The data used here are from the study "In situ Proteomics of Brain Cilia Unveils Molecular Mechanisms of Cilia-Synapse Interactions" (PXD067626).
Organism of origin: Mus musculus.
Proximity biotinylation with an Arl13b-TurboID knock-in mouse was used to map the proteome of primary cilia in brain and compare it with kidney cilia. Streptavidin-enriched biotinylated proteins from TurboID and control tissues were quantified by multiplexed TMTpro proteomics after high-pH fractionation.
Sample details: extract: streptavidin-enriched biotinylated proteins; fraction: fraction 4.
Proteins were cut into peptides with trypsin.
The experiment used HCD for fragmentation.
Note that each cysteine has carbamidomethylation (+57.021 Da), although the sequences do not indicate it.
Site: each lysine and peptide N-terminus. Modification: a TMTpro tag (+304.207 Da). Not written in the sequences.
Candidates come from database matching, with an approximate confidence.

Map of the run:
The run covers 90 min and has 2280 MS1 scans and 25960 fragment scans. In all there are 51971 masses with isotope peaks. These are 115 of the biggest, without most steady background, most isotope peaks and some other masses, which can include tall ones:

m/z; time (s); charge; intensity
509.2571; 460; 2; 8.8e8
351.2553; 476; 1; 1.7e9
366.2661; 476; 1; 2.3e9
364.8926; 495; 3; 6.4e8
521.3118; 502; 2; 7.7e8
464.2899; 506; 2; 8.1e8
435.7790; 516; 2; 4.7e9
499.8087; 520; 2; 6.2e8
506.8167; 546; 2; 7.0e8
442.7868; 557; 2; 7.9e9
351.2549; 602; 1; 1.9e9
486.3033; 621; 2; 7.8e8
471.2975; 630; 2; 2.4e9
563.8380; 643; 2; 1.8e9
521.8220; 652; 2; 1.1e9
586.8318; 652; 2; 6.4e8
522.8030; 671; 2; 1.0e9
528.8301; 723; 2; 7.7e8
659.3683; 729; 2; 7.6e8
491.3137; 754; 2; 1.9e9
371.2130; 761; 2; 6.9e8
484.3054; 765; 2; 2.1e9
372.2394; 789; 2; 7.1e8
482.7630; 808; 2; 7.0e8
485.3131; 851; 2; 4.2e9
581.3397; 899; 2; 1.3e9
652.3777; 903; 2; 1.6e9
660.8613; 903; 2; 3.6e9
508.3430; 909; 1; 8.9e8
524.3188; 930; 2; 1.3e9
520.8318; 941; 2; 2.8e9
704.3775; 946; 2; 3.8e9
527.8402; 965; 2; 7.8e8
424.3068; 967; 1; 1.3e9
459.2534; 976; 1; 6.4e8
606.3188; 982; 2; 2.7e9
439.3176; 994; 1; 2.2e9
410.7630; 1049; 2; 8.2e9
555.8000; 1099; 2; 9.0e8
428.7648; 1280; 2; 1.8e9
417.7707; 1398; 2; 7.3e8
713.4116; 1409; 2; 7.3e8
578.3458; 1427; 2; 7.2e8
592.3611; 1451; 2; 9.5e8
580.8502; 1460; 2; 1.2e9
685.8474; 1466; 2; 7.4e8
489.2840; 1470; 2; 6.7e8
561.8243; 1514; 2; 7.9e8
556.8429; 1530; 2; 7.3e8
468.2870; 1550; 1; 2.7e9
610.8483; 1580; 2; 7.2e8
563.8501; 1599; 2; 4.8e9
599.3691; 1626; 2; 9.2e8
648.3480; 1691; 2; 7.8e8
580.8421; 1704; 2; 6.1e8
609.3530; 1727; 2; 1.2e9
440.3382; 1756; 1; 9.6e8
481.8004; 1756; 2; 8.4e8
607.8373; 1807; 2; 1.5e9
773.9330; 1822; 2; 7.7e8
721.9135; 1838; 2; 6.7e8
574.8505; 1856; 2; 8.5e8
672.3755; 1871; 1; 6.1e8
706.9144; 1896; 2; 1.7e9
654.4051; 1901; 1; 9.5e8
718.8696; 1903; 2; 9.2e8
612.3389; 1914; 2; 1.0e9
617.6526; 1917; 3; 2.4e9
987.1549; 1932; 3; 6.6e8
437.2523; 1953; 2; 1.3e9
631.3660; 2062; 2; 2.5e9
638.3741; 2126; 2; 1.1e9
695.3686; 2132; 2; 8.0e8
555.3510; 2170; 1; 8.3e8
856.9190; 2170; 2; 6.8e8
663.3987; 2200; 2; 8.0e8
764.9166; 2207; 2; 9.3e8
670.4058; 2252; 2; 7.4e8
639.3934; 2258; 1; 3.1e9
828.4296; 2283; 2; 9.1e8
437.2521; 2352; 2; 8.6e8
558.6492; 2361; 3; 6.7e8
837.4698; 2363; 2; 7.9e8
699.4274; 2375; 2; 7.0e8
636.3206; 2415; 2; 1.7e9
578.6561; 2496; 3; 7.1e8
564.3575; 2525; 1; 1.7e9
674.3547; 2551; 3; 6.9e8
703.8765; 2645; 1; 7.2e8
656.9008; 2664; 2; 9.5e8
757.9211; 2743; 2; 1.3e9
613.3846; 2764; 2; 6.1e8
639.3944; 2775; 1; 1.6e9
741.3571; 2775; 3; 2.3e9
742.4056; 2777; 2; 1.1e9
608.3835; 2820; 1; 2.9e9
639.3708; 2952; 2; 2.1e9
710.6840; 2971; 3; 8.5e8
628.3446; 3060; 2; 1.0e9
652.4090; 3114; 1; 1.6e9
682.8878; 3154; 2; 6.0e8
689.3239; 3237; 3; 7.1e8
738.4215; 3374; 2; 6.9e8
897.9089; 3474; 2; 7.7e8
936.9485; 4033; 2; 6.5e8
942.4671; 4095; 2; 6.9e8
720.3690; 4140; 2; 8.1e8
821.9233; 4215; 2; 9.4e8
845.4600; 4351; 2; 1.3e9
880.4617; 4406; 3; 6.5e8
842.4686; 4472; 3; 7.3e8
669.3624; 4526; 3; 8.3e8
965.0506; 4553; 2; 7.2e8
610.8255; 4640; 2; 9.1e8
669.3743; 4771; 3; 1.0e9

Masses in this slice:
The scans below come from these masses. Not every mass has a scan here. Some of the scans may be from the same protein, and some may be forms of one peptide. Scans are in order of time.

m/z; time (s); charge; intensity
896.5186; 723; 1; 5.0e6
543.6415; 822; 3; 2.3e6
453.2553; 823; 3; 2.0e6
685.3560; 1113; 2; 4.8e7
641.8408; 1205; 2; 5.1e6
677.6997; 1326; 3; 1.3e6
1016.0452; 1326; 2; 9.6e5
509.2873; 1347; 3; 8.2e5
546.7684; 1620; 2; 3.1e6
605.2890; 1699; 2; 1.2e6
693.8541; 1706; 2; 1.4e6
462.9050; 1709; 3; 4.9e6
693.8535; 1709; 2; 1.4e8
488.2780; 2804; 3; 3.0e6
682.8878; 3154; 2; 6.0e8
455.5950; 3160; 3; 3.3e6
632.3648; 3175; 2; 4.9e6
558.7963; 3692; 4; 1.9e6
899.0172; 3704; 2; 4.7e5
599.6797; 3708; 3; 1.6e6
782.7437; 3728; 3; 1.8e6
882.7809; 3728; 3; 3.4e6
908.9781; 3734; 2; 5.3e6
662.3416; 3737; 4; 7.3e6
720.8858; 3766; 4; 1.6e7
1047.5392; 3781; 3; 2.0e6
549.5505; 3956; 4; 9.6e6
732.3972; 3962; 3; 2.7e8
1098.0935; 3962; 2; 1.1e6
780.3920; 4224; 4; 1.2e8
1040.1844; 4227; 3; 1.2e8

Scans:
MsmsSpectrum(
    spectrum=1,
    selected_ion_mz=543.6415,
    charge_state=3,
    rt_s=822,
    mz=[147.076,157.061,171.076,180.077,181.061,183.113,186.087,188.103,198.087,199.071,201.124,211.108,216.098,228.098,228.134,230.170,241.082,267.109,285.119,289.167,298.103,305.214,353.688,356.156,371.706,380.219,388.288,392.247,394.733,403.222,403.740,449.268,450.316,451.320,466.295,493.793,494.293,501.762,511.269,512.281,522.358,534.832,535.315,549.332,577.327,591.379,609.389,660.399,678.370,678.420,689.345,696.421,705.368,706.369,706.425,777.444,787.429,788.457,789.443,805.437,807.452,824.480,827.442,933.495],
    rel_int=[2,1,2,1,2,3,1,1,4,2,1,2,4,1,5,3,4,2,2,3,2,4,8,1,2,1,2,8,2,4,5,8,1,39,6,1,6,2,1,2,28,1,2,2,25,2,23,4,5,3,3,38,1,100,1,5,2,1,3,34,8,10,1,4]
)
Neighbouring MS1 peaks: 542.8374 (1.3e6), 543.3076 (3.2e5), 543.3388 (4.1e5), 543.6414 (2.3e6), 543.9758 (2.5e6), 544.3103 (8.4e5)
Fragment assignments:
451.320 → y(1)
522.358 → y(2)
609.389 → y(3)
696.421 → y(4)
824.480 → y(5)
392.247 → b(1)
449.268 → b(2)
577.327 → b(3)
706.369 → b(4)
805.437 → b(5)
933.495 → b(6)
591.379 → y(3)-18
807.452 → y(5)-17
403.740 → y(5)-18^2+
689.345 → b(4)-17
787.429 → b(5)-18
549.332 → a(3)
678.370 → a(4)
777.444 → a(5)
186.087 → int(GQ)
188.103 → int(QS-28)
198.087 → int(QS-18)
216.098 → int(QS)
228.134 → int(VQ)
305.214 → whole tag
Possible identities:
* SGQEVQSSAK: high, 99%
Source protein: Keratin, type I cytoskeletal 9 (KRT9, P35527, Homo sapiens) (or a close relative), a common contaminant

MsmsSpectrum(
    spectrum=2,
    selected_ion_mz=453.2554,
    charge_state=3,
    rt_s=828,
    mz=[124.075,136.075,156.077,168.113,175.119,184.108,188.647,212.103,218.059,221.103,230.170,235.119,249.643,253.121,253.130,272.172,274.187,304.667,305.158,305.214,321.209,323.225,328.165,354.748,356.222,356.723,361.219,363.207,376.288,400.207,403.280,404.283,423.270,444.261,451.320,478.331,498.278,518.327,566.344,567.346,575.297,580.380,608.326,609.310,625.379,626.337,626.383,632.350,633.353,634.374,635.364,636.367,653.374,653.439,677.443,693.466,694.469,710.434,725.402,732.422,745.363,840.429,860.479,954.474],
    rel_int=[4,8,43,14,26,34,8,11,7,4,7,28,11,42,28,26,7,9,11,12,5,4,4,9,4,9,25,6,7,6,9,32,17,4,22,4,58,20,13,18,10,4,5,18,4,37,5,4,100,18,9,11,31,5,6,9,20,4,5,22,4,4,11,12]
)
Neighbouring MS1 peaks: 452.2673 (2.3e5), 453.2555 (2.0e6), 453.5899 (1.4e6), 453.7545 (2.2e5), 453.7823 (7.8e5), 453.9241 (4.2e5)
Fragment assignments:
175.119 → y(1)
274.187 → y(2)
361.219 → y(3)
498.278 → y(4)
249.643 → y(4)^2+
626.337 → y(5)
725.402 → y(6)
363.207 → y(6)^2+
840.429 → y(7)
954.474 → y(8)
404.283 → b(1)
518.327 → b(2)
633.353 → b(3)
732.422 → b(4)
860.479 → b(5)
608.326 → y(5)-18
609.310 → y(5)-17
304.667 → y(5)-18^2+
305.158 → y(5)-17^2+
376.288 → a(1)
305.214 → whole tag
Possible identities:
* VNDVQHSVR: high, 99%
Source protein: a variant or close relative of Jouberin (Ahi1, Q8K3E5)

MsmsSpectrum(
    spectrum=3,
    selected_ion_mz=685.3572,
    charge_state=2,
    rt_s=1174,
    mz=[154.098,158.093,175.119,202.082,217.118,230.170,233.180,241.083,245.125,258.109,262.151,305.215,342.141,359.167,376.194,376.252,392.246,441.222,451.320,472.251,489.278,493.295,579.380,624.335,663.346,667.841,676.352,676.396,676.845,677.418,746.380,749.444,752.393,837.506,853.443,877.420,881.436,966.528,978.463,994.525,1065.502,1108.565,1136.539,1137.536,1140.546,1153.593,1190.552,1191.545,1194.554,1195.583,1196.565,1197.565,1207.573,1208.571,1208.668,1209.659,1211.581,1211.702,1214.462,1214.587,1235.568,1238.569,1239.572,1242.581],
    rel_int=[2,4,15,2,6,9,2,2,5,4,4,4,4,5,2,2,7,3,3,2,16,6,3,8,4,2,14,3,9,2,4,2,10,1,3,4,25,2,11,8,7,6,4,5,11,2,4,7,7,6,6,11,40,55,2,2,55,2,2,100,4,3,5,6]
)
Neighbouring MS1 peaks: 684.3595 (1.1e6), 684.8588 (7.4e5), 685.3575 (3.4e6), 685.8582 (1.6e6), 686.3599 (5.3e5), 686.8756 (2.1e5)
Fragment assignments:
175.119 → y(1)
262.151 → y(2)
376.194 → y(3)
489.278 → y(4)
746.380 → y(6)
877.420 → y(7)
978.463 → y(8)
392.246 → b(1)
493.295 → b(2)
624.335 → b(3)
752.393 → b(4)
881.436 → b(5)
994.525 → b(6)
1108.565 → b(7)
158.093 → y(1)-17
245.125 → y(2)-17
359.167 → y(3)-17
472.251 → y(4)-17
853.443 → a(5)
966.528 → a(6)
676.352 → precursor-18^2+
676.845 → precursor-17^2+
305.215 → whole tag
Possible identities:
* STMQELNSR: high, 99%
Source protein: Keratin, type I cytoskeletal 9 (KRT9, P35527, Homo sapiens) (or a close relative), a common contaminant

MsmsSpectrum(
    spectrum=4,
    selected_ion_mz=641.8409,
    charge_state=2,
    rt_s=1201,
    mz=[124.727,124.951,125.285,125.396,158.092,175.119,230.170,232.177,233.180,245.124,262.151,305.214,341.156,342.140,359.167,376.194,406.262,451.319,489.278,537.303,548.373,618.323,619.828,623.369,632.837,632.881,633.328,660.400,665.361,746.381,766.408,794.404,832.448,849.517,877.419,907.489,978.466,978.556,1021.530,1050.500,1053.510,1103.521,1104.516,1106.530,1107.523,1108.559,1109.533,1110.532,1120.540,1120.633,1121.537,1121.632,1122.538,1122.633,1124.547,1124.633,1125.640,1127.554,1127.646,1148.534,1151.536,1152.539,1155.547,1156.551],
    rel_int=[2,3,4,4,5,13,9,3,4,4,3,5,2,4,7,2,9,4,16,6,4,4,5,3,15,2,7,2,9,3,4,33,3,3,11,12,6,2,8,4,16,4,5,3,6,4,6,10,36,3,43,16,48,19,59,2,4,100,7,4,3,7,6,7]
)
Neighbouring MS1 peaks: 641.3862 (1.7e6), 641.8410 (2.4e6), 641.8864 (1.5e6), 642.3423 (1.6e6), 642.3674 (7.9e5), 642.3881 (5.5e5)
Relative to scan 3, the neutral mass is about 87.03 Da lighter. Shared peaks include that scan's y(1), y(2), y(3), y(4), y(6) and y(7). Moved by the same mass: scan 3's b(2) to 406.262 (b(1) here), b(3) to 537.303 (b(2) here), b(4) to 665.361 (b(3) here), b(5) to 794.404 (b(4) here), b(6) to 907.489 (b(5) here).
Fragment assignments:
175.119 → y(1)
262.151 → y(2)
376.194 → y(3)
489.278 → y(4)
618.323 → y(5)
746.381 → y(6)
877.419 → y(7)
406.262 → b(1)
537.303 → b(2)
665.361 → b(3)
794.404 → b(4)
907.489 → b(5)
1021.530 → b(6)
1108.559 → b(7)
158.092 → y(1)-17
245.124 → y(2)-17
359.167 → y(3)-17
766.408 → a(4)
632.837 → precursor-18^2+
633.328 → precursor-17^2+
305.214 → whole tag
Possible identities:
* TMQELNSR: high, 99%
Source protein: Keratin, type I cytoskeletal 9 (KRT9, P35527, Homo sapiens) (or a close relative), a common contaminant

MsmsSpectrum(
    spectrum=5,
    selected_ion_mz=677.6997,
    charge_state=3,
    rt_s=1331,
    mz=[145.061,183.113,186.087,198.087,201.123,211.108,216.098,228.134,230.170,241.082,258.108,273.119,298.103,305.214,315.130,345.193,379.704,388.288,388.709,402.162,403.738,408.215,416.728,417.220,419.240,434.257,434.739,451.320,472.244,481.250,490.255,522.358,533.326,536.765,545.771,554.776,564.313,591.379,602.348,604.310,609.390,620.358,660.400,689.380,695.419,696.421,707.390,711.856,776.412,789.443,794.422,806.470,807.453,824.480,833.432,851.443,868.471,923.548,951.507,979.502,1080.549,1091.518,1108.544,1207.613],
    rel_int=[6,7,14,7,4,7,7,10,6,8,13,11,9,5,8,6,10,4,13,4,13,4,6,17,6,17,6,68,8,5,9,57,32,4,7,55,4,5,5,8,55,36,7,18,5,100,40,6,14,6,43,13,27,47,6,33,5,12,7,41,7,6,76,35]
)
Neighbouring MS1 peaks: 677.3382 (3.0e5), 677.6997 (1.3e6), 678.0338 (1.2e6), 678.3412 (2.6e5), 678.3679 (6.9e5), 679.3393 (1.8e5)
Compared with scan 1, this peptide measures about 402.17 Da heavier. Shared peaks include that scan's y(1), y(2), y(3), y(4) and y(5). Moved by the same mass: scan 1's b(1) to 794.422 (b(5) here), b(2) to 851.443 (b(6) here), b(3) to 979.502 (b(7) here), b(4) to 1108.544 (b(8) here), b(5) to 1207.613 (b(9) here).
Fragment assignments:
451.320 → y(1)
522.358 → y(2)
609.390 → y(3)
696.421 → y(4)
824.480 → y(5)
923.548 → y(6)
434.257 → b(1)
533.326 → b(2)
620.358 → b(3)
707.390 → b(4)
794.422 → b(5)
851.443 → b(6)
979.502 → b(7)
1108.544 → b(8)
1207.613 → b(9)
591.379 → y(3)-18
806.470 → y(5)-18
807.453 → y(5)-17
403.738 → y(5)-18^2+
602.348 → b(3)-18
689.380 → b(4)-18
776.412 → b(5)-18
833.432 → b(6)-18
1091.518 → b(8)-17
951.507 → a(7)
1080.549 → a(8)
145.061 → int(SG)
186.087 → int(GQ)
198.087 → int(QS-18)
216.098 → int(QS)
228.134 → int(VQ)
258.108 → int(QE)
273.119 → int(SGQ)
315.130 → int(GQE)
402.162 → int(SGQE)
305.214 → whole tag
Possible identities:
* EVSSSGQEVQSSAK: high, 99%
Source protein: Keratin, type I cytoskeletal 9 (KRT9, P35527, Homo sapiens) (or a close relative), a common contaminant

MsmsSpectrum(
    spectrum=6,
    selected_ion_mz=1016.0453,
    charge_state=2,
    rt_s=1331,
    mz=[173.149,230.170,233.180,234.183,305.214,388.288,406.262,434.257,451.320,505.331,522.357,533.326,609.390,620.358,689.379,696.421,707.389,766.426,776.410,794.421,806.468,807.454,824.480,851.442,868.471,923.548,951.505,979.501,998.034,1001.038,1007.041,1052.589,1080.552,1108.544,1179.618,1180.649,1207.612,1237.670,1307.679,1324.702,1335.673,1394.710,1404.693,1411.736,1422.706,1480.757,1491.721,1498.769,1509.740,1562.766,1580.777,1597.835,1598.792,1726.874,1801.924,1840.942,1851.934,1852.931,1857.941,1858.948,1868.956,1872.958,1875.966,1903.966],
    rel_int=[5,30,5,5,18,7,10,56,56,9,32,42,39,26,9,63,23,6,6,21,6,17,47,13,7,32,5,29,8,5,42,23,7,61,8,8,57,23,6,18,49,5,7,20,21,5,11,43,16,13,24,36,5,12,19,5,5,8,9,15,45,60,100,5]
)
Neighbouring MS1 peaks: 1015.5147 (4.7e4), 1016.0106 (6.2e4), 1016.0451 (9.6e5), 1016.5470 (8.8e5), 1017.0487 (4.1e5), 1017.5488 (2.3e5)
Same neutral mass as scan 5, in a different charge state and at about the same time. Shared peaks include that scan's b(8), b(9), y(1), y(2), y(3), y(4), y(5) and y(6).
Fragment assignments:
451.320 → y(1)
522.357 → y(2)
609.390 → y(3)
696.421 → y(4)
824.480 → y(5)
923.548 → y(6)
1052.589 → y(7)
1180.649 → y(8)
1237.670 → y(9)
1324.702 → y(10)
1411.736 → y(11)
1498.769 → y(12)
1597.835 → y(13)
434.257 → b(1)
533.326 → b(2)
620.358 → b(3)
707.389 → b(4)
794.421 → b(5)
851.442 → b(6)
979.501 → b(7)
1108.544 → b(8)
1207.612 → b(9)
1335.673 → b(10)
1422.706 → b(11)
1509.740 → b(12)
1580.777 → b(13)
806.468 → y(5)-18
807.454 → y(5)-17
1307.679 → y(10)-17
1394.710 → y(11)-17
1480.757 → y(12)-18
689.379 → b(4)-18
776.410 → b(5)-18
1404.693 → b(11)-18
1491.721 → b(12)-18
1562.766 → b(13)-18
406.262 → a(1)
505.331 → a(2)
766.426 → a(5)
951.505 → a(7)
1080.552 → a(8)
1179.618 → a(9)
1007.041 → precursor-18^2+
305.214 → whole tag
Possible identities:
* EVSSSGQEVQSSAK: high, 99%
Source protein: Keratin, type I cytoskeletal 9 (KRT9, P35527, Homo sapiens) (or a close relative), a common contaminant

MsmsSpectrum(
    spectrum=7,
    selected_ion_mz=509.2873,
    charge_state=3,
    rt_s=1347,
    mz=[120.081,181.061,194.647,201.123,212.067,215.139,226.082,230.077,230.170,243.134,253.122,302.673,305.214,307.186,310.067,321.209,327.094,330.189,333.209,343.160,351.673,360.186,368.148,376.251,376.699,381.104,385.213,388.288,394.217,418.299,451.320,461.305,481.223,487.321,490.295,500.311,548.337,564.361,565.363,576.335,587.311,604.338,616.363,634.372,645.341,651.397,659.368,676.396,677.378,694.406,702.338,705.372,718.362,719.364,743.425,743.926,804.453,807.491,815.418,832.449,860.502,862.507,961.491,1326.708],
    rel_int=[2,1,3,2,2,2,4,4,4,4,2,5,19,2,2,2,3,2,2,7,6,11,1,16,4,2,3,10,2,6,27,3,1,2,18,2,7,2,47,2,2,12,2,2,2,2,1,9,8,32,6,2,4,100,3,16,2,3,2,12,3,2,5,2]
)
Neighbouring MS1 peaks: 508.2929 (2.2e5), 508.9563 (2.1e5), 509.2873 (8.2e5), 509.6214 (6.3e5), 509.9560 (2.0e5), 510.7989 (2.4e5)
Fragment assignments:
451.320 → y(1)
565.363 → y(2)
694.406 → y(3)
807.491 → y(4)
376.251 → b(1)
490.295 → b(2)
604.338 → b(3)
719.364 → b(4)
832.449 → b(5)
961.491 → b(6)
548.337 → y(2)-17
676.396 → y(3)-18
677.378 → y(3)-17
587.311 → b(3)-17
702.338 → b(4)-17
815.418 → b(5)-17
804.453 → a(5)
215.139 → int(LE-28)
230.077 → int(ND)
243.134 → int(LE)
343.160 → int(NDL)
305.214 → whole tag
Possible identities:
* ANNDLENK: high, 99%
Source protein: Keratin, type I cytoskeletal 9 (KRT9, P35527, Homo sapiens) (or a close relative), a common contaminant

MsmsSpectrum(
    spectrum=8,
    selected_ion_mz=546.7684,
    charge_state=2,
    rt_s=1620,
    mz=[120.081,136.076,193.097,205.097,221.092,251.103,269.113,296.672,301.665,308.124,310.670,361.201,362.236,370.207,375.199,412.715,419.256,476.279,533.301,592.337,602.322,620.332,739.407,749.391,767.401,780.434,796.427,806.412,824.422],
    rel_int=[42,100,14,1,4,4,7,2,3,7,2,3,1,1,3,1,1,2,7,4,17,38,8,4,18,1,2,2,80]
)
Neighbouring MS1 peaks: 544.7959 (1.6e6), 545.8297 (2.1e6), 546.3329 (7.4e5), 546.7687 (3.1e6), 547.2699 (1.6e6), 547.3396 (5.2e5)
Fragment assignments:
269.113 → y(2)
362.236 → b(1)
419.256 → b(2)
476.279 → b(3)
533.301 → b(4)
620.332 → b(5)
767.401 → b(6)
824.422 → b(7)
251.103 → y(2)-18
308.124 → y(3)-18
602.322 → b(5)-18
749.391 → b(6)-18
806.412 → b(7)-18
592.337 → a(5)
739.407 → a(6)
796.427 → a(7)
193.097 → int(GY-28)
205.097 → int(FG)
221.092 → int(GY)
120.081 → Imm-F
136.076 → Imm-Y
Possible identities:
* GGGGSFGYS: high, 99%
Source protein: Keratin, type I cytoskeletal 9 (KRT9, P35527, Homo sapiens) (or a close relative), a common contaminant

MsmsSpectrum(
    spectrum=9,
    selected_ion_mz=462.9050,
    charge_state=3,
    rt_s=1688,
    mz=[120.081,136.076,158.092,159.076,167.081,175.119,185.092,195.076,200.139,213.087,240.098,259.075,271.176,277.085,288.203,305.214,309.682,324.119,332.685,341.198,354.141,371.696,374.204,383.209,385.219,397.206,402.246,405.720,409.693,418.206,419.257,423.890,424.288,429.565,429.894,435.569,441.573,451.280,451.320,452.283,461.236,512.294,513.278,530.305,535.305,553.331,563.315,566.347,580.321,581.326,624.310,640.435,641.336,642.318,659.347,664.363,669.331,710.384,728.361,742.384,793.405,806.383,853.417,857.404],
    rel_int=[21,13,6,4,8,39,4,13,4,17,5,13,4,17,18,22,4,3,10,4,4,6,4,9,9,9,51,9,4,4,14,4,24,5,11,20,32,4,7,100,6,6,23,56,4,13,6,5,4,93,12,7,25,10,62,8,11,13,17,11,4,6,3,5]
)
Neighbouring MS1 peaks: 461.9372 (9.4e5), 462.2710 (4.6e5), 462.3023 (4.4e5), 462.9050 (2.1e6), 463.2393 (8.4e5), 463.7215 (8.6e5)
Fragment assignments:
175.119 → y(1)
288.203 → y(2)
402.246 → y(3)
530.305 → y(4)
659.347 → y(5)
806.383 → y(6)
452.283 → b(1)
581.326 → b(2)
728.361 → b(3)
857.404 → b(4)
158.092 → y(1)-17
271.176 → y(2)-17
385.219 → y(3)-17
512.294 → y(4)-18
513.278 → y(4)-17
641.336 → y(5)-18
642.318 → y(5)-17
742.384 → y(6)-64
563.315 → b(2)-18
664.363 → b(3)-64
793.405 → b(4)-64
424.288 → a(1)
553.331 → a(2)
441.573 → precursor-64^3+
259.075 → int(EM[Oxidation]-18)
277.085 → int(EM[Oxidation])
120.081 → Imm-F
305.214 → whole tag
Possible identities:
* FEM[Oxidation]EQNLR: high, 99%
Source protein: Keratin, type I cytoskeletal 9 (KRT9, P35527, Homo sapiens) (or a close relative), a common contaminant

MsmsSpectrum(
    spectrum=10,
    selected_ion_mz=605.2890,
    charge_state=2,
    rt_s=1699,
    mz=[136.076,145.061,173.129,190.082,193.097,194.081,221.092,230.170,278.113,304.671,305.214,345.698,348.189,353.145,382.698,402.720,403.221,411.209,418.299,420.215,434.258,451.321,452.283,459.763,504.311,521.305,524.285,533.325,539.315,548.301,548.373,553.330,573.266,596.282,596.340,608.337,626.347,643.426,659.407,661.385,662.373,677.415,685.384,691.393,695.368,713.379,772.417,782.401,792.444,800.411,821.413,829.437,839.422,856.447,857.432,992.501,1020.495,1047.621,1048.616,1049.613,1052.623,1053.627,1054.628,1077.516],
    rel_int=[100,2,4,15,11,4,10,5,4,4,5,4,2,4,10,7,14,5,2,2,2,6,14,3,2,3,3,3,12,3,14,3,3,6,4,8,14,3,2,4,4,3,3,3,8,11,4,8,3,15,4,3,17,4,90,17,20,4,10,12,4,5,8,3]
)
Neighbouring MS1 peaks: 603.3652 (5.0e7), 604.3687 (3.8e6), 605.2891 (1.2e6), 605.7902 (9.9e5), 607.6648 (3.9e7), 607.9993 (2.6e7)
Fragment assignments:
190.082 → y(3)
353.145 → y(4)
452.283 → b(1)
539.315 → b(2)
626.347 → b(3)
713.379 → b(4)
800.411 → b(5)
857.432 → b(6)
1020.495 → b(7)
1077.516 → b(8)
521.305 → b(2)-18
608.337 → b(3)-18
695.368 → b(4)-18
782.401 → b(5)-18
839.422 → b(6)-18
685.384 → a(4)
772.417 → a(5)
829.437 → a(6)
992.501 → a(7)
596.282 → precursor-18^2+
145.061 → int(SG)
193.097 → int(GY-28)
221.092 → int(GY)
278.113 → int(GYG)
136.076 → Imm-Y
305.214 → whole tag
Possible identities:
* FSSSSGYGGG: high, 99%
Source protein: Keratin, type I cytoskeletal 9 (KRT9, P35527, Homo sapiens) (or a close relative), a common contaminant

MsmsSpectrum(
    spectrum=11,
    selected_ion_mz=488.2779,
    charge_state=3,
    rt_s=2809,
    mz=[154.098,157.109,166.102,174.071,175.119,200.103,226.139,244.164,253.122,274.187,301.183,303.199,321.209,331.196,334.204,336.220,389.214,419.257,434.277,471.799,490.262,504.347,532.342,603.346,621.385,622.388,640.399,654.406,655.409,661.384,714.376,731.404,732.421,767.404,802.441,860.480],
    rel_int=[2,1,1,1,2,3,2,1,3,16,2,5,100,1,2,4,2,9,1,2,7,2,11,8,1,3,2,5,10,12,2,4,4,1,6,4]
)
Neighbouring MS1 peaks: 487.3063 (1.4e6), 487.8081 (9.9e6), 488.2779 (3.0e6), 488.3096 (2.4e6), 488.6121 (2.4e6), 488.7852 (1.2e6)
Fragment assignments:
175.119 → y(1)
274.187 → y(2)
389.214 → y(3)
490.262 → y(4)
603.346 → y(5)
731.404 → y(6)
802.441 → y(7)
419.257 → b(1)
532.342 → b(2)
661.384 → b(3)
732.421 → b(4)
860.480 → b(5)
157.109 → y(1)-18
714.376 → y(6)-17
504.347 → a(2)
Possible identities:
* NLEAQITDVR: high, 99%
Source protein: Keratin, type I cytoskeletal 9 (KRT9, P35527, Homo sapiens) (or a close relative), a common contaminant

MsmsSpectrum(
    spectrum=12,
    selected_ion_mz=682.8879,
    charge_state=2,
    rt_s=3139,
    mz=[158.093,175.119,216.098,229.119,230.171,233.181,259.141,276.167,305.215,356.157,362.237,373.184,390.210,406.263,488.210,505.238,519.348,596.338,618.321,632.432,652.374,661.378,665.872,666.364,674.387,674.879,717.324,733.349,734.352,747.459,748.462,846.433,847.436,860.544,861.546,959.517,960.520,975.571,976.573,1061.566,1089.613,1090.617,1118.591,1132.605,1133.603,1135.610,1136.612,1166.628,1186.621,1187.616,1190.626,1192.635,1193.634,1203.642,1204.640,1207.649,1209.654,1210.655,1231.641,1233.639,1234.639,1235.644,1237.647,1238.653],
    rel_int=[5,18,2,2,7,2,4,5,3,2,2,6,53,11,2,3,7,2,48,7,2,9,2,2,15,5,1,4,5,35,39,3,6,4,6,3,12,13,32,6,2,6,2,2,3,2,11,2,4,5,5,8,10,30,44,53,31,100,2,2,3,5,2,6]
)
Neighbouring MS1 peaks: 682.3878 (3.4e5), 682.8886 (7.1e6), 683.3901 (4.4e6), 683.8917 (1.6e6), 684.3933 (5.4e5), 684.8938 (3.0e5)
Fragment assignments:
175.119 → y(1)
276.167 → y(2)
390.210 → y(3)
505.238 → y(4)
618.321 → y(5)
733.349 → y(6)
846.433 → y(7)
959.517 → y(8)
406.263 → b(1)
519.348 → b(2)
632.432 → b(3)
747.459 → b(4)
860.544 → b(5)
975.571 → b(6)
1089.613 → b(7)
158.093 → y(1)-17
259.141 → y(2)-17
373.184 → y(3)-17
488.210 → y(4)-17
305.215 → whole tag
Possible identities:
* TLLDIDNTR: high, 99%
Source protein: Keratin, type I cytoskeletal 9 (KRT9, P35527, Homo sapiens) (or a close relative), a common contaminant

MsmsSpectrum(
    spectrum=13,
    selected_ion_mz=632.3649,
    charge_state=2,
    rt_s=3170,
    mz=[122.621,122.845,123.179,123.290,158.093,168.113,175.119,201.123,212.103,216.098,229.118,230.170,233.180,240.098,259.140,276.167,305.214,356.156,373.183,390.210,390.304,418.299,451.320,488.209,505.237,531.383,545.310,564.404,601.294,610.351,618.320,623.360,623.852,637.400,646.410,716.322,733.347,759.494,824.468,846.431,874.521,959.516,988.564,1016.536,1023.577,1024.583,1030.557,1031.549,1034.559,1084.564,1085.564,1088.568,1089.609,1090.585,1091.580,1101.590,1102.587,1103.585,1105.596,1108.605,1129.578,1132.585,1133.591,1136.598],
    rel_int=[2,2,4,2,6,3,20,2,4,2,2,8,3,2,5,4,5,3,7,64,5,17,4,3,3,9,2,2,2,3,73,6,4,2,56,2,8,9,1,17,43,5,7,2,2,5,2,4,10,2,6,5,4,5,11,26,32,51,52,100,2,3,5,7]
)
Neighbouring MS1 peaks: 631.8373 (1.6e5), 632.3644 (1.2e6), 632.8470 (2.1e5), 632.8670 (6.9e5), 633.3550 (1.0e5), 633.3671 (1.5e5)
Compared with scan 12, the neutral mass is about 101.05 Da lighter. Recurring here: scan 12's y(1), y(2), y(3), y(4), y(5), y(6) and y(7). Shifted by that mass: that scan's b(2) to 418.299 (b(1) here), b(3) to 531.383 (b(2) here), b(4) to 646.410 (b(3) here), b(5) to 759.494 (b(4) here), b(6) to 874.521 (b(5) here).
Fragment assignments:
175.119 → y(1)
276.167 → y(2)
390.210 → y(3)
505.237 → y(4)
618.320 → y(5)
733.347 → y(6)
846.431 → y(7)
418.299 → b(1)
531.383 → b(2)
646.410 → b(3)
759.494 → b(4)
874.521 → b(5)
988.564 → b(6)
1089.609 → b(7)
158.093 → y(1)-17
259.140 → y(2)-17
373.183 → y(3)-17
488.209 → y(4)-17
601.294 → y(5)-17
716.322 → y(6)-17
390.304 → a(1)
623.360 → precursor-18^2+
623.852 → precursor-17^2+
201.123 → int(LD-28)
216.098 → int(NT)
229.118 → int(LD)
305.214 → whole tag
Possible identities:
* LLDIDNTR: high, 99%
Source protein: Keratin, type I cytoskeletal 9 (KRT9, P35527, Homo sapiens) (or a close relative), a common contaminant

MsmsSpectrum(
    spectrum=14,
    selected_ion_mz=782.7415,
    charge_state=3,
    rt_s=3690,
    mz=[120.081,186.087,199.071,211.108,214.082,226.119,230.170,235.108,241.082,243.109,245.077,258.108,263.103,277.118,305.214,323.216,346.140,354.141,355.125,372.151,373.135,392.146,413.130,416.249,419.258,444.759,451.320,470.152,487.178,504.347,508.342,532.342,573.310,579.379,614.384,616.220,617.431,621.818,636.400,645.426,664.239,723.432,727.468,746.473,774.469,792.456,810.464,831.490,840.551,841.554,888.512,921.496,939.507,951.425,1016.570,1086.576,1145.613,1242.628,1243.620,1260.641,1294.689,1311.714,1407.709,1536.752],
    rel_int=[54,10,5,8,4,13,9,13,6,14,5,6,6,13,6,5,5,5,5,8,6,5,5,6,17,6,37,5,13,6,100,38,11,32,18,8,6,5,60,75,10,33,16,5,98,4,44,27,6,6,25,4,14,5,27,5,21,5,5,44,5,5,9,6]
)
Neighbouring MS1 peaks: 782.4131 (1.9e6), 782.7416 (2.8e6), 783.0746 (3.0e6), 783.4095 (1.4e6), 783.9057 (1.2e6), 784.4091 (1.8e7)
Fragment assignments:
451.320 → y(1)
508.342 → y(2)
579.379 → y(3)
636.400 → y(4)
723.432 → y(5)
810.464 → y(6)
939.507 → y(7)
1086.576 → y(8)
419.258 → b(1)
532.342 → b(2)
645.426 → b(3)
774.469 → b(4)
831.490 → b(5)
888.512 → b(6)
1016.570 → b(7)
1145.613 → b(8)
1260.641 → b(9)
1407.709 → b(10)
1536.752 → b(11)
792.456 → y(6)-18
921.496 → y(7)-18
1242.628 → b(9)-18
1243.620 → b(9)-17
504.347 → a(2)
617.431 → a(3)
746.473 → a(4)
186.087 → int(GQ)
235.108 → int(DF-28)
243.109 → int(GGQ)
245.077 → int(ED)
258.108 → int(QE)
263.103 → int(DF)
277.118 → int(FE)
355.125 → int(QED-18)
372.151 → int(EGGQ)
373.135 → int(QED)
392.146 → int(EDF)
120.081 → Imm-F
305.214 → whole tag
Possible identities:
* NLLEGGQEDFESSGAGK: high, 99%
Source protein: Keratin, type I cytoskeletal 9 (KRT9, P35527, Homo sapiens) (or a close relative), a common contaminant

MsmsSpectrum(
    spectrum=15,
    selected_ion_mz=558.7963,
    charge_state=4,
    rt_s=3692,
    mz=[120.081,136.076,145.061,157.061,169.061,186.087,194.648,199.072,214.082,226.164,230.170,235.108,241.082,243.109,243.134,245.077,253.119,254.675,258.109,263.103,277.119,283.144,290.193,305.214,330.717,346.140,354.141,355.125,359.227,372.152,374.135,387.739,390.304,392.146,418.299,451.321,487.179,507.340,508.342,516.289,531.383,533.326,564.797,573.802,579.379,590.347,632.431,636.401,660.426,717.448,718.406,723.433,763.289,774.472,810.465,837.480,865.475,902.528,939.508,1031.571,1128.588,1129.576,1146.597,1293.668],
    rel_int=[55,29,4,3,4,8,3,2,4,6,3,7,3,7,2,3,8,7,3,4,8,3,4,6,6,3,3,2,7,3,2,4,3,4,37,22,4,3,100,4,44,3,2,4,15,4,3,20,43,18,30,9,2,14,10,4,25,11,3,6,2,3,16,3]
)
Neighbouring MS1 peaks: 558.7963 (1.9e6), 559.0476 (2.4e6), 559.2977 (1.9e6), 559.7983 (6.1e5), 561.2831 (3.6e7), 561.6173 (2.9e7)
Relative to scan 14, the neutral mass is about 114.05 Da lighter. Shared peaks include that scan's y(1), y(2), y(3), y(4), y(5), y(6) and y(7). Moved by the same mass: scan 14's b(2) to 418.299 (b(1) here), b(3) to 531.383 (b(2) here), b(4) to 660.426 (b(3) here), b(5) to 717.448 (b(4) here), b(6) to 774.472 (b(5) here).
Fragment assignments:
451.321 → y(1)
226.164 → y(1)^2+
508.342 → y(2)
254.675 → y(2)^2+
579.379 → y(3)
290.193 → y(3)^2+
636.401 → y(4)
723.433 → y(5)
810.465 → y(6)
939.508 → y(7)
418.299 → b(1)
531.383 → b(2)
660.426 → b(3)
717.448 → b(4)
774.472 → b(5)
902.528 → b(6)
1031.571 → b(7)
1146.597 → b(8)
1293.668 → b(9)
1128.588 → b(8)-18
1129.576 → b(8)-17
390.304 → a(1)
632.431 → a(3)
145.061 → int(SG)
186.087 → int(GQ)
235.108 → int(DF-28)
243.109 → int(GGQ)
243.134 → int(LE)
245.077 → int(ED)
258.109 → int(QE)
263.103 → int(DF)
277.119 → int(FE)
372.152 → int(EGGQ)
374.135 → int(EDF-18)
392.146 → int(EDF)
120.081 → Imm-F
305.214 → whole tag
Possible identities:
* LLEGGQEDFESSGAGK: high, 99%
Source protein: Keratin, type I cytoskeletal 9 (KRT9, P35527, Homo sapiens) (or a close relative), a common contaminant

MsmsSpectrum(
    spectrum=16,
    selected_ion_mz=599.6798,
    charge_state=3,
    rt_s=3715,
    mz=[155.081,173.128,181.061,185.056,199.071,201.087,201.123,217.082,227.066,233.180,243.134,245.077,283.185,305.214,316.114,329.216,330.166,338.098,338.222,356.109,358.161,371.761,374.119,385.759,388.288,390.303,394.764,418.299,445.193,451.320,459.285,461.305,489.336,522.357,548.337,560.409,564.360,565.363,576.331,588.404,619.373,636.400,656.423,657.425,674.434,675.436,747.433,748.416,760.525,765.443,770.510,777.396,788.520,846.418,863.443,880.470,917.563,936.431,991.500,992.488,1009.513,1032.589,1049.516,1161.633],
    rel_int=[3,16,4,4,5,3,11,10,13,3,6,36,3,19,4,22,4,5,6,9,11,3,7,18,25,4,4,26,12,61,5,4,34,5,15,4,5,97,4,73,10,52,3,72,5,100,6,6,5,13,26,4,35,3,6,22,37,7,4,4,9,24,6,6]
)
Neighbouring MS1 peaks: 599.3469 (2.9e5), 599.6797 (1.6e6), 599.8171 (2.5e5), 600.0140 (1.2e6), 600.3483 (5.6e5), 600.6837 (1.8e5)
Fragment assignments:
451.320 → y(1)
565.363 → y(2)
283.185 → y(2)^2+
636.400 → y(3)
765.443 → y(4)
880.470 → y(5)
1009.513 → y(6)
418.299 → b(1)
489.336 → b(2)
588.404 → b(3)
675.436 → b(4)
788.520 → b(5)
917.563 → b(6)
1032.589 → b(7)
1161.633 → b(8)
548.337 → y(2)-17
619.373 → y(3)-17
747.433 → y(4)-18
748.416 → y(4)-17
863.443 → y(5)-17
991.500 → y(6)-18
992.488 → y(6)-17
657.425 → b(4)-18
770.510 → b(5)-18
390.303 → a(1)
560.409 → a(3)
760.525 → a(5)
173.128 → int(SI-28)
201.087 → int(EA)
201.123 → int(SI)
217.082 → int(ED-28)
227.066 → int(ED-18)
243.134 → int(IE)
245.077 → int(ED)
316.114 → int(DEA)
330.166 → int(SIE)
356.109 → int(EDE-18)
358.161 → int(IED)
374.119 → int(EDE)
445.193 → int(SIED)
305.214 → whole tag
Possible identities:
* IAVSIEDEANK: high, 99%
Source protein: Constitutive coactivator of PPAR-gamma-like protein 1 (FAM120A, Q6A0A9)

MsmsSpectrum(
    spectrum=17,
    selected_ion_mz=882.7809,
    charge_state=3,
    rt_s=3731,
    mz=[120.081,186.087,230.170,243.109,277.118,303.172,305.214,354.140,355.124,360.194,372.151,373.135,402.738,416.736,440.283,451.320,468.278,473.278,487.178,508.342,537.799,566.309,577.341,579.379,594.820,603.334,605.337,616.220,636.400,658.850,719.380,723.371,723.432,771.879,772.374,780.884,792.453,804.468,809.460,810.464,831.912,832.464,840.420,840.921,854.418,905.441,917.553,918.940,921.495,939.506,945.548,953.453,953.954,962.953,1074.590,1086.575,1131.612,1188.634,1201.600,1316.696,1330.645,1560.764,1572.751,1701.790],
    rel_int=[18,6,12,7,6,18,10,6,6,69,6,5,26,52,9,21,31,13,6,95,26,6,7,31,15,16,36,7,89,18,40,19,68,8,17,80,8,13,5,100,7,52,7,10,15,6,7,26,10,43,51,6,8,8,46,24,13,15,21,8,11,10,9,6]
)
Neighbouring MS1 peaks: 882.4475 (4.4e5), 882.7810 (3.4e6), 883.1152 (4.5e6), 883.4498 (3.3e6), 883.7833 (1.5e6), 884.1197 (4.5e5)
Compared with scan 14, the neutral mass is about 300.12 Da heavier. The two peak together, so the shorter may have broken off the longer in the ion source. Shared peaks include that scan's y(1), y(2), y(3), y(4), y(5), y(6), y(7) and y(8). Shifted by that mass: that scan's b(1) to 719.380 (b(3) here), b(2) to 832.464 (b(4) here), b(3) to 945.548 (b(5) here), b(4) to 1074.590 (b(6) here), b(5) to 1131.612 (b(7) here).
Fragment assignments:
451.320 → y(1)
508.342 → y(2)
579.379 → y(3)
636.400 → y(4)
723.432 → y(5)
810.464 → y(6)
939.506 → y(7)
1086.575 → y(8)
1201.600 → y(9)
1330.645 → y(10)
1572.751 → y(13)
1701.790 → y(14)
468.278 → b(1)
605.337 → b(2)
303.172 → b(2)^2+
719.380 → b(3)
360.194 → b(3)^2+
832.464 → b(4)
416.736 → b(4)^2+
945.548 → b(5)
473.278 → b(5)^2+
1074.590 → b(6)
537.799 → b(6)^2+
1131.612 → b(7)
566.309 → b(7)^2+
1188.634 → b(8)
594.820 → b(8)^2+
1316.696 → b(9)
658.850 → b(9)^2+
723.371 → b(10)^2+
1560.764 → b(11)
780.884 → b(11)^2+
854.418 → b(12)^2+
918.940 → b(13)^2+
792.453 → y(6)-18
921.495 → y(7)-18
771.879 → b(11)-18^2+
772.374 → b(11)-17^2+
953.453 → b(14)-18^2+
440.283 → a(1)
577.341 → a(2)
804.468 → a(4)
917.553 → a(5)
186.087 → int(GQ)
243.109 → int(GGQ)
277.118 → int(FE)
355.124 → int(QED-18)
372.151 → int(EGGQ)
373.135 → int(QED)
120.081 → Imm-F
305.214 → whole tag
953.954 → b(14)-18^2+ iso1
Possible identities:
* YHNLLEGGQEDFESSGAGK: high, 99%
Source protein: Keratin, type I cytoskeletal 9 (KRT9, P35527, Homo sapiens) (or a close relative), a common contaminant

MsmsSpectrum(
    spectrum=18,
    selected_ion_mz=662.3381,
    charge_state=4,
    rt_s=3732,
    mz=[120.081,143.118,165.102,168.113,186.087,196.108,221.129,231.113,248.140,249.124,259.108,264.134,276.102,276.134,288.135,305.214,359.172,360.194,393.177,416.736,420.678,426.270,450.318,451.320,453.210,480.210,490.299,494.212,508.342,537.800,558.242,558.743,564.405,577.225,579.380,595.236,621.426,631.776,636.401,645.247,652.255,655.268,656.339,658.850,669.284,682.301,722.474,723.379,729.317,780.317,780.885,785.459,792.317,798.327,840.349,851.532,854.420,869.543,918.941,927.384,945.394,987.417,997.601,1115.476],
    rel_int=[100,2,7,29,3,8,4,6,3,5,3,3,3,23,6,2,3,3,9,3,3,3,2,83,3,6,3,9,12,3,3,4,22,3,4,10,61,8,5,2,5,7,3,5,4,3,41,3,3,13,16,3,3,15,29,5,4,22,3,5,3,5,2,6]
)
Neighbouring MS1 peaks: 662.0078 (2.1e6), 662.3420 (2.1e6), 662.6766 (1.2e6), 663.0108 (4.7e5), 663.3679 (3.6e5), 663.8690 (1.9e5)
Same neutral mass as scan 17, in a different charge state and at about the same time. Recurring here: scan 17's b(10)^2+, b(11)^2+, b(12)^2+, b(13)^2+, y(1), y(2), y(3) and y(4).
Fragment assignments:
451.320 → y(1)
508.342 → y(2)
579.380 → y(3)
636.401 → y(4)
360.194 → b(3)^2+
416.736 → b(4)^2+
537.800 → b(6)^2+
658.850 → b(9)^2+
723.379 → b(10)^2+
780.885 → b(11)^2+
854.420 → b(12)^2+
918.941 → b(13)^2+
186.087 → int(GAG)
120.081 → Imm-F
305.214 → whole tag
Possible identities:
* YHNLLEGGQEDFESSGAGK: high, 99%
Source protein: Keratin, type I cytoskeletal 9 (KRT9, P35527, Homo sapiens) (or a close relative), a common contaminant

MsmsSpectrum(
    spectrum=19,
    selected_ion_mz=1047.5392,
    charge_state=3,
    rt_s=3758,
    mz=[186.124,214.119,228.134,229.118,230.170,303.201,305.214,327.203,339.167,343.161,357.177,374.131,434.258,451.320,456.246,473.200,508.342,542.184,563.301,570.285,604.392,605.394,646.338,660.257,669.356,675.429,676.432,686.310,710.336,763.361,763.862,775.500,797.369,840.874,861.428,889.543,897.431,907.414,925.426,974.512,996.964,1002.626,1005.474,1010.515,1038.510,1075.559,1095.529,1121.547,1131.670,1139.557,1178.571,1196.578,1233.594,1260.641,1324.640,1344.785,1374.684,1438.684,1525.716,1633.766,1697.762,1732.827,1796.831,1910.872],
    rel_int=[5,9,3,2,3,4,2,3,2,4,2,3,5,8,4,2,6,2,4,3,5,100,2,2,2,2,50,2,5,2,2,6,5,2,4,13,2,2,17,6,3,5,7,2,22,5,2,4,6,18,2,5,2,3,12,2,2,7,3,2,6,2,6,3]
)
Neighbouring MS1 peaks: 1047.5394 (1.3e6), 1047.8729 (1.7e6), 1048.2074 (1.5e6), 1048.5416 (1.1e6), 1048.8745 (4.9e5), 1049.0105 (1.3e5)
Fragment assignments:
451.320 → y(1)
508.342 → y(2)
605.394 → y(3)
303.201 → y(3)^2+
676.432 → y(4)
775.500 → y(5)
889.543 → y(6)
1002.626 → y(7)
1131.670 → y(8)
1344.785 → y(10)
434.258 → b(1)
563.301 → b(2)
710.336 → b(3)
797.369 → b(4)
925.426 → b(5)
1038.510 → b(6)
1139.557 → b(7)
1196.578 → b(8)
1324.640 → b(9)
1438.684 → b(10)
1525.716 → b(11)
1697.762 → b(13)
1796.831 → b(14)
1910.872 → b(15)
646.338 → b(3)-64
861.428 → b(5)-64
907.414 → b(5)-18
974.512 → b(6)-64
1075.559 → b(7)-64
1121.547 → b(7)-18
1178.571 → b(8)-18
1260.641 → b(9)-64
1374.684 → b(10)-64
1633.766 → b(13)-64
1732.827 → b(14)-64
897.431 → a(5)
1010.515 → a(6)
186.124 → int(VN-28)
214.119 → int(VN)
228.134 → int(IN)
229.118 → int(VE)
327.203 → int(INV)
339.167 → int(EIN-18)
343.161 → int(NVE)
357.177 → int(EIN)
374.131 → int(NSGD)
456.246 → int(NVEI)
305.214 → whole tag
Possible identities:
* EEM[Oxidation]SQLTGQNSGDVNVEINVAPGK: high, 99%
Source protein: Keratin, type I cytoskeletal 9 (KRT9, P35527, Homo sapiens) (or a close relative), a common contaminant

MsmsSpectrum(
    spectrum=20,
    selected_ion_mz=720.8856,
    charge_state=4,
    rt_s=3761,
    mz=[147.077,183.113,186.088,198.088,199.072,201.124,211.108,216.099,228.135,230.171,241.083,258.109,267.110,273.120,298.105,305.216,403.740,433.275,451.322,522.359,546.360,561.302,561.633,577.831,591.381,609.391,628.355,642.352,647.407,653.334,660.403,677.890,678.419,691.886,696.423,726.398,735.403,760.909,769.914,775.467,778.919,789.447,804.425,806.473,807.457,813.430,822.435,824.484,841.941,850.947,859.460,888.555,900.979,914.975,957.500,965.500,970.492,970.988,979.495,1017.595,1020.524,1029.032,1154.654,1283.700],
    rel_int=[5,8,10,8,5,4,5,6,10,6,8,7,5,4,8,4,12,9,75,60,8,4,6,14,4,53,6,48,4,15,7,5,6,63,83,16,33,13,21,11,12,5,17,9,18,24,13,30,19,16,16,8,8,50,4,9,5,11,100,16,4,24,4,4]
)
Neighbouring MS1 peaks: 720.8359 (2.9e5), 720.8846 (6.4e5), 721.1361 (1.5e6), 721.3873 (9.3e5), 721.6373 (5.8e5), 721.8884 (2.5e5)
Compared with scan 5, this peptide measures about 849.44 Da heavier. Recurring here: scan 5's y(1), y(2), y(3), y(4) and y(5). Moved by the same mass: scan 5's b(1) to 1283.700 (b(8) here).
Fragment assignments:
451.322 → y(1)
522.359 → y(2)
609.391 → y(3)
696.423 → y(4)
824.484 → y(5)
433.275 → b(1)
546.360 → b(2)
647.407 → b(3)
775.467 → b(4)
888.555 → b(5)
1017.595 → b(6)
1154.654 → b(7)
577.831 → b(7)^2+
1283.700 → b(8)
642.352 → b(8)^2+
691.886 → b(9)^2+
735.403 → b(10)^2+
778.919 → b(11)^2+
822.435 → b(12)^2+
850.947 → b(13)^2+
914.975 → b(14)^2+
979.495 → b(15)^2+
1029.032 → b(16)^2+
591.381 → y(3)-18
678.419 → y(4)-18
806.473 → y(5)-18
807.457 → y(5)-17
403.740 → y(5)-18^2+
726.398 → b(10)-18^2+
769.914 → b(11)-18^2+
813.430 → b(12)-18^2+
841.941 → b(13)-18^2+
970.492 → b(15)-18^2+
970.988 → b(15)-17^2+
1020.524 → b(16)-17^2+
186.088 → int(GQ)
198.088 → int(QS-18)
216.099 → int(QS)
228.135 → int(VQ)
258.109 → int(QE)
267.110 → int(EH)
273.120 → int(SGQ)
305.216 → whole tag
Possible identities:
* QITQIEHEVSSSGQEVQSSAK: high, 99%
Source protein: Keratin, type I cytoskeletal 9 (KRT9, P35527, Homo sapiens) (or a close relative), a common contaminant

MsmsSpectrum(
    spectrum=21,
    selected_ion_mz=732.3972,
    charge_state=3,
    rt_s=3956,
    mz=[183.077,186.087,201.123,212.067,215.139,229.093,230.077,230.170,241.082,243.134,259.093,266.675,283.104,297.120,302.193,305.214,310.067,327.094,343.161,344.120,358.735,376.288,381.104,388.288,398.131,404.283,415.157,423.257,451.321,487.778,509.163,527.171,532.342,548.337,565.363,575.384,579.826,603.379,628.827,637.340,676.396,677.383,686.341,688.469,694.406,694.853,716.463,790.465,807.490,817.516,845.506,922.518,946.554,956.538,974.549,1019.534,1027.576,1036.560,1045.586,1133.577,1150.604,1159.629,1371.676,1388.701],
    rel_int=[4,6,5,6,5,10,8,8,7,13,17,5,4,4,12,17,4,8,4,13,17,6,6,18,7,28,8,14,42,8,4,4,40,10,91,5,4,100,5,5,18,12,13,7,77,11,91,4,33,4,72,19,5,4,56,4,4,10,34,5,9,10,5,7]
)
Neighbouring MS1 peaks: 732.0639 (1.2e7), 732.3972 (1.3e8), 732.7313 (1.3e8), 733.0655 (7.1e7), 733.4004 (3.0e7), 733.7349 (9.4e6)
Compared with scan 7, the neutral mass is about 669.33 Da heavier. Shared peaks include scan 7's y(1), y(2), y(3) and y(4). Moved by the same mass: scan 7's b(1) to 1045.586 (b(7) here), b(2) to 1159.629 (b(8) here), b(4) to 1388.701 (b(10) here).
Fragment assignments:
451.321 → y(1)
565.363 → y(2)
694.406 → y(3)
807.490 → y(4)
922.518 → y(5)
1036.560 → y(6)
1150.604 → y(7)
404.283 → b(1)
532.342 → b(2)
603.379 → b(3)
716.463 → b(4)
845.506 → b(5)
974.549 → b(6)
1045.586 → b(7)
1159.629 → b(8)
1388.701 → b(10)
548.337 → y(2)-17
676.396 → y(3)-18
677.383 → y(3)-17
790.465 → y(4)-17
1019.534 → y(6)-17
1133.577 → y(7)-17
956.538 → b(6)-18
1027.576 → b(7)-18
1371.676 → b(10)-17
376.288 → a(1)
575.384 → a(3)
688.469 → a(4)
817.516 → a(5)
946.554 → a(6)
186.087 → int(AN)
215.139 → int(LE-28)
229.093 → int(NN)
230.077 → int(ND)
241.082 → int(EE-18)
243.134 → int(LE)
259.093 → int(EE)
343.161 → int(NDL)
344.120 → int(NND)
415.157 → int(ANND)
305.214 → whole tag
Possible identities:
* VQALEEANNDLENK: high, 99%
Source protein: Keratin, type I cytoskeletal 9 (KRT9, P35527, Homo sapiens) (or a close relative), a common contaminant

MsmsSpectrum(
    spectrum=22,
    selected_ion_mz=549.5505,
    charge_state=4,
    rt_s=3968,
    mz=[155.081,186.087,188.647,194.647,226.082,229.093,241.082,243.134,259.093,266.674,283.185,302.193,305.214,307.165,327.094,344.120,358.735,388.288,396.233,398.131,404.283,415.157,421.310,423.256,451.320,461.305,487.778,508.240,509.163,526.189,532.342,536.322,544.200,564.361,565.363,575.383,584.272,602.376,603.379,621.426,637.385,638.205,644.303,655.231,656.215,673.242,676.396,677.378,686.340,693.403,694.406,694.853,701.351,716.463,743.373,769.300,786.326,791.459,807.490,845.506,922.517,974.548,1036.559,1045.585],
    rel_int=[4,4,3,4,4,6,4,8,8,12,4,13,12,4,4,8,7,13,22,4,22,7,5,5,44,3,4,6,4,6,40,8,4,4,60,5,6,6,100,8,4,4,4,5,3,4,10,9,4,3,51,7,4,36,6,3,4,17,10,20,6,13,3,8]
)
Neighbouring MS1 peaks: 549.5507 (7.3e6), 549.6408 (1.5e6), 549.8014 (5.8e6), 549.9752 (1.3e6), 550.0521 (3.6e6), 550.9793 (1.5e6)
The same neutral mass as scan 21, at another charge and at about the same time. Recurring here: scan 21's b(6), b(7), y(1), y(2), y(3), y(4), y(5) and y(6).
Fragment assignments:
451.320 → y(1)
565.363 → y(2)
283.185 → y(2)^2+
694.406 → y(3)
807.490 → y(4)
922.517 → y(5)
1036.559 → y(6)
404.283 → b(1)
532.342 → b(2)
603.379 → b(3)
716.463 → b(4)
845.506 → b(5)
974.548 → b(6)
1045.585 → b(7)
676.396 → y(3)-18
677.378 → y(3)-17
575.383 → a(3)
186.087 → int(AN)
229.093 → int(NN)
241.082 → int(EE-18)
243.134 → int(LE)
259.093 → int(EE)
344.120 → int(NND)
415.157 → int(ANND)
305.214 → whole tag
Possible identities:
* VQALEEANNDLENK: high, 99%
Source protein: Keratin, type I cytoskeletal 9 (KRT9, P35527, Homo sapiens) (or a close relative), a common contaminant

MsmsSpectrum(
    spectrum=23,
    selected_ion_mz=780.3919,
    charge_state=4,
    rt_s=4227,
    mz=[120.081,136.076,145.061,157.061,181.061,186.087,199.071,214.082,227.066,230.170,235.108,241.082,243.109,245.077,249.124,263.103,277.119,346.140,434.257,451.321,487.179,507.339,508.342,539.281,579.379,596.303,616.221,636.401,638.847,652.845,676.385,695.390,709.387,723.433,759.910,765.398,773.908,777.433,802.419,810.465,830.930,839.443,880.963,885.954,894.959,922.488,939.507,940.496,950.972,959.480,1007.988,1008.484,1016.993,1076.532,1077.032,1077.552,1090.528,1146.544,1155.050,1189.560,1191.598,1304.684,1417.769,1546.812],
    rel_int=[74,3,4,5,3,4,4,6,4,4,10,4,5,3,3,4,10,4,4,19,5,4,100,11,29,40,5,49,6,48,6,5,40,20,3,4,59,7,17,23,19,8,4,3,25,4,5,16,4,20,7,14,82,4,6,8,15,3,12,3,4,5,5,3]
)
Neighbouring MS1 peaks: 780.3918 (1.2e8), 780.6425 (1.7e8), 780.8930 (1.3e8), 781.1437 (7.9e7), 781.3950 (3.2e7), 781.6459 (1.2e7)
Relative to scan 18, this peptide measures about 472.22 Da heavier. Recurring here: scan 18's y(1), y(2), y(3) and y(4). Shifted by that mass, divided by the ion's charge: that scan's b(3)^2+ to 596.303 (b(7)^2+ here), b(4)^2+ to 652.845 (b(8)^2+ here), b(6)^2+ to 773.908 (b(10)^2+ here), b(9)^2+ to 894.959 (b(13)^2+ here), b(10)^2+ to 959.480 (b(14)^2+ here).
Fragment assignments:
451.321 → y(1)
508.342 → y(2)
579.379 → y(3)
636.401 → y(4)
723.433 → y(5)
810.465 → y(6)
939.507 → y(7)
434.257 → b(1)
676.385 → b(3)
777.433 → b(4)
940.496 → b(5)
1077.552 → b(6)
539.281 → b(6)^2+
1191.598 → b(7)
596.303 → b(7)^2+
1304.684 → b(8)
652.845 → b(8)^2+
1417.769 → b(9)
709.387 → b(9)^2+
1546.812 → b(10)
773.908 → b(10)^2+
802.419 → b(11)^2+
830.930 → b(12)^2+
894.959 → b(13)^2+
959.480 → b(14)^2+
1016.993 → b(15)^2+
1090.528 → b(16)^2+
1155.050 → b(17)^2+
922.488 → b(5)-18
765.398 → b(10)-17^2+
885.954 → b(13)-18^2+
950.972 → b(14)-17^2+
1007.988 → b(15)-18^2+
1008.484 → b(15)-17^2+
1146.544 → b(17)-17^2+
1189.560 → b(18)-18^2+
145.061 → int(SG)
186.087 → int(GQ)
227.066 → int(ED-18)
235.108 → int(DF-28)
243.109 → int(GGQ)
245.077 → int(ED)
249.124 → int(FE-28)
263.103 → int(DF)
277.119 → int(FE)
120.081 → Imm-F
136.076 → Imm-Y
Possible identities:
* EIETYHNLLEGGQEDFESSGAGK: high, 99%
Source protein: Keratin, type I cytoskeletal 9 (KRT9, P35527, Homo sapiens) (or a close relative), a common contaminant

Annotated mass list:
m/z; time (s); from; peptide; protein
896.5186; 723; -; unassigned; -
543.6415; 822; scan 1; SGQEVQSSAK; KRT9 of Homo sapiens (or a close relative), a contaminant
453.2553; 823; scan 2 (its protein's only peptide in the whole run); VNDVQHSVR; a variant or close relative of Ahi1 (rests on one peptide)
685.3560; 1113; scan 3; STMQELNSR; KRT9 of Homo sapiens (or a close relative), a contaminant
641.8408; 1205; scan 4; TMQELNSR; KRT9 of Homo sapiens (or a close relative), a contaminant
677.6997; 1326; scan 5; EVSSSGQEVQSSAK; KRT9 of Homo sapiens (or a close relative), a contaminant
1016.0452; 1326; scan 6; EVSSSGQEVQSSAK; KRT9 of Homo sapiens (or a close relative), a contaminant
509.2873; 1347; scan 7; ANNDLENK; KRT9 of Homo sapiens (or a close relative), a contaminant
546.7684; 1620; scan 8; GGGGSFGYS; KRT9 of Homo sapiens (or a close relative), a contaminant
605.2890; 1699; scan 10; FSSSSGYGGG; KRT9 of Homo sapiens (or a close relative), a contaminant
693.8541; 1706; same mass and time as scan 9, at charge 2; FEM[Oxidation]EQNLR; KRT9 of Homo sapiens (or a close relative), a contaminant
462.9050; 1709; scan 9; FEM[Oxidation]EQNLR; KRT9 of Homo sapiens (or a close relative), a contaminant
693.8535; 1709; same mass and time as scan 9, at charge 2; FEM[Oxidation]EQNLR; KRT9 of Homo sapiens (or a close relative), a contaminant
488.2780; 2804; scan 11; NLEAQITDVR; KRT9 of Homo sapiens (or a close relative), a contaminant
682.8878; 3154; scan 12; TLLDIDNTR; KRT9 of Homo sapiens (or a close relative), a contaminant
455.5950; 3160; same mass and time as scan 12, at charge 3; TLLDIDNTR; KRT9 of Homo sapiens (or a close relative), a contaminant
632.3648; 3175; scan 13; LLDIDNTR; KRT9 of Homo sapiens (or a close relative), a contaminant
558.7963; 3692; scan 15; LLEGGQEDFESSGAGK; KRT9 of Homo sapiens (or a close relative), a contaminant
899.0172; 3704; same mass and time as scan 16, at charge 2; IAVSIEDEANK; FAM120A
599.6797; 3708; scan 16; IAVSIEDEANK; FAM120A
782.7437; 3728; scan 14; NLLEGGQEDFESSGAGK; KRT9 of Homo sapiens (or a close relative), a contaminant
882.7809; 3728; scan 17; YHNLLEGGQEDFESSGAGK; KRT9 of Homo sapiens (or a close relative), a contaminant
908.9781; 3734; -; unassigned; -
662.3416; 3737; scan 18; YHNLLEGGQEDFESSGAGK; KRT9 of Homo sapiens (or a close relative), a contaminant
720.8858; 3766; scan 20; QITQIEHEVSSSGQEVQSSAK; KRT9 of Homo sapiens (or a close relative), a contaminant
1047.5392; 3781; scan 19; EEM[Oxidation]SQLTGQNSGDVNVEINVAPGK; KRT9 of Homo sapiens (or a close relative), a contaminant
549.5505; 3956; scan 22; VQALEEANNDLENK; KRT9 of Homo sapiens (or a close relative), a contaminant
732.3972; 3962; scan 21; VQALEEANNDLENK; KRT9 of Homo sapiens (or a close relative), a contaminant
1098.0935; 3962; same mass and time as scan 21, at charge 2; VQALEEANNDLENK; KRT9 of Homo sapiens (or a close relative), a contaminant
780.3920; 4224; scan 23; EIETYHNLLEGGQEDFESSGAGK; KRT9 of Homo sapiens (or a close relative), a contaminant
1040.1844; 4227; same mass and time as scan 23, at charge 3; EIETYHNLLEGGQEDFESSGAGK; KRT9 of Homo sapiens (or a close relative), a contaminant

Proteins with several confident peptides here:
- Scans 1, 3, 4, 5, 6, 7, 8, 9, 10, 11, 12, 13, 14, 15, 17, 18, 19, 20, 21, 22 and 23: 18 peptides of Keratin, type I cytoskeletal 9 (KRT9, P35527, Homo sapiens), a common contaminant. These scans cover residues 47-56, 64-72, 155-163, 171-184, 225-233, 243-250, 294-317, 348-368, 418-427 and 450-472 of its 623 residues.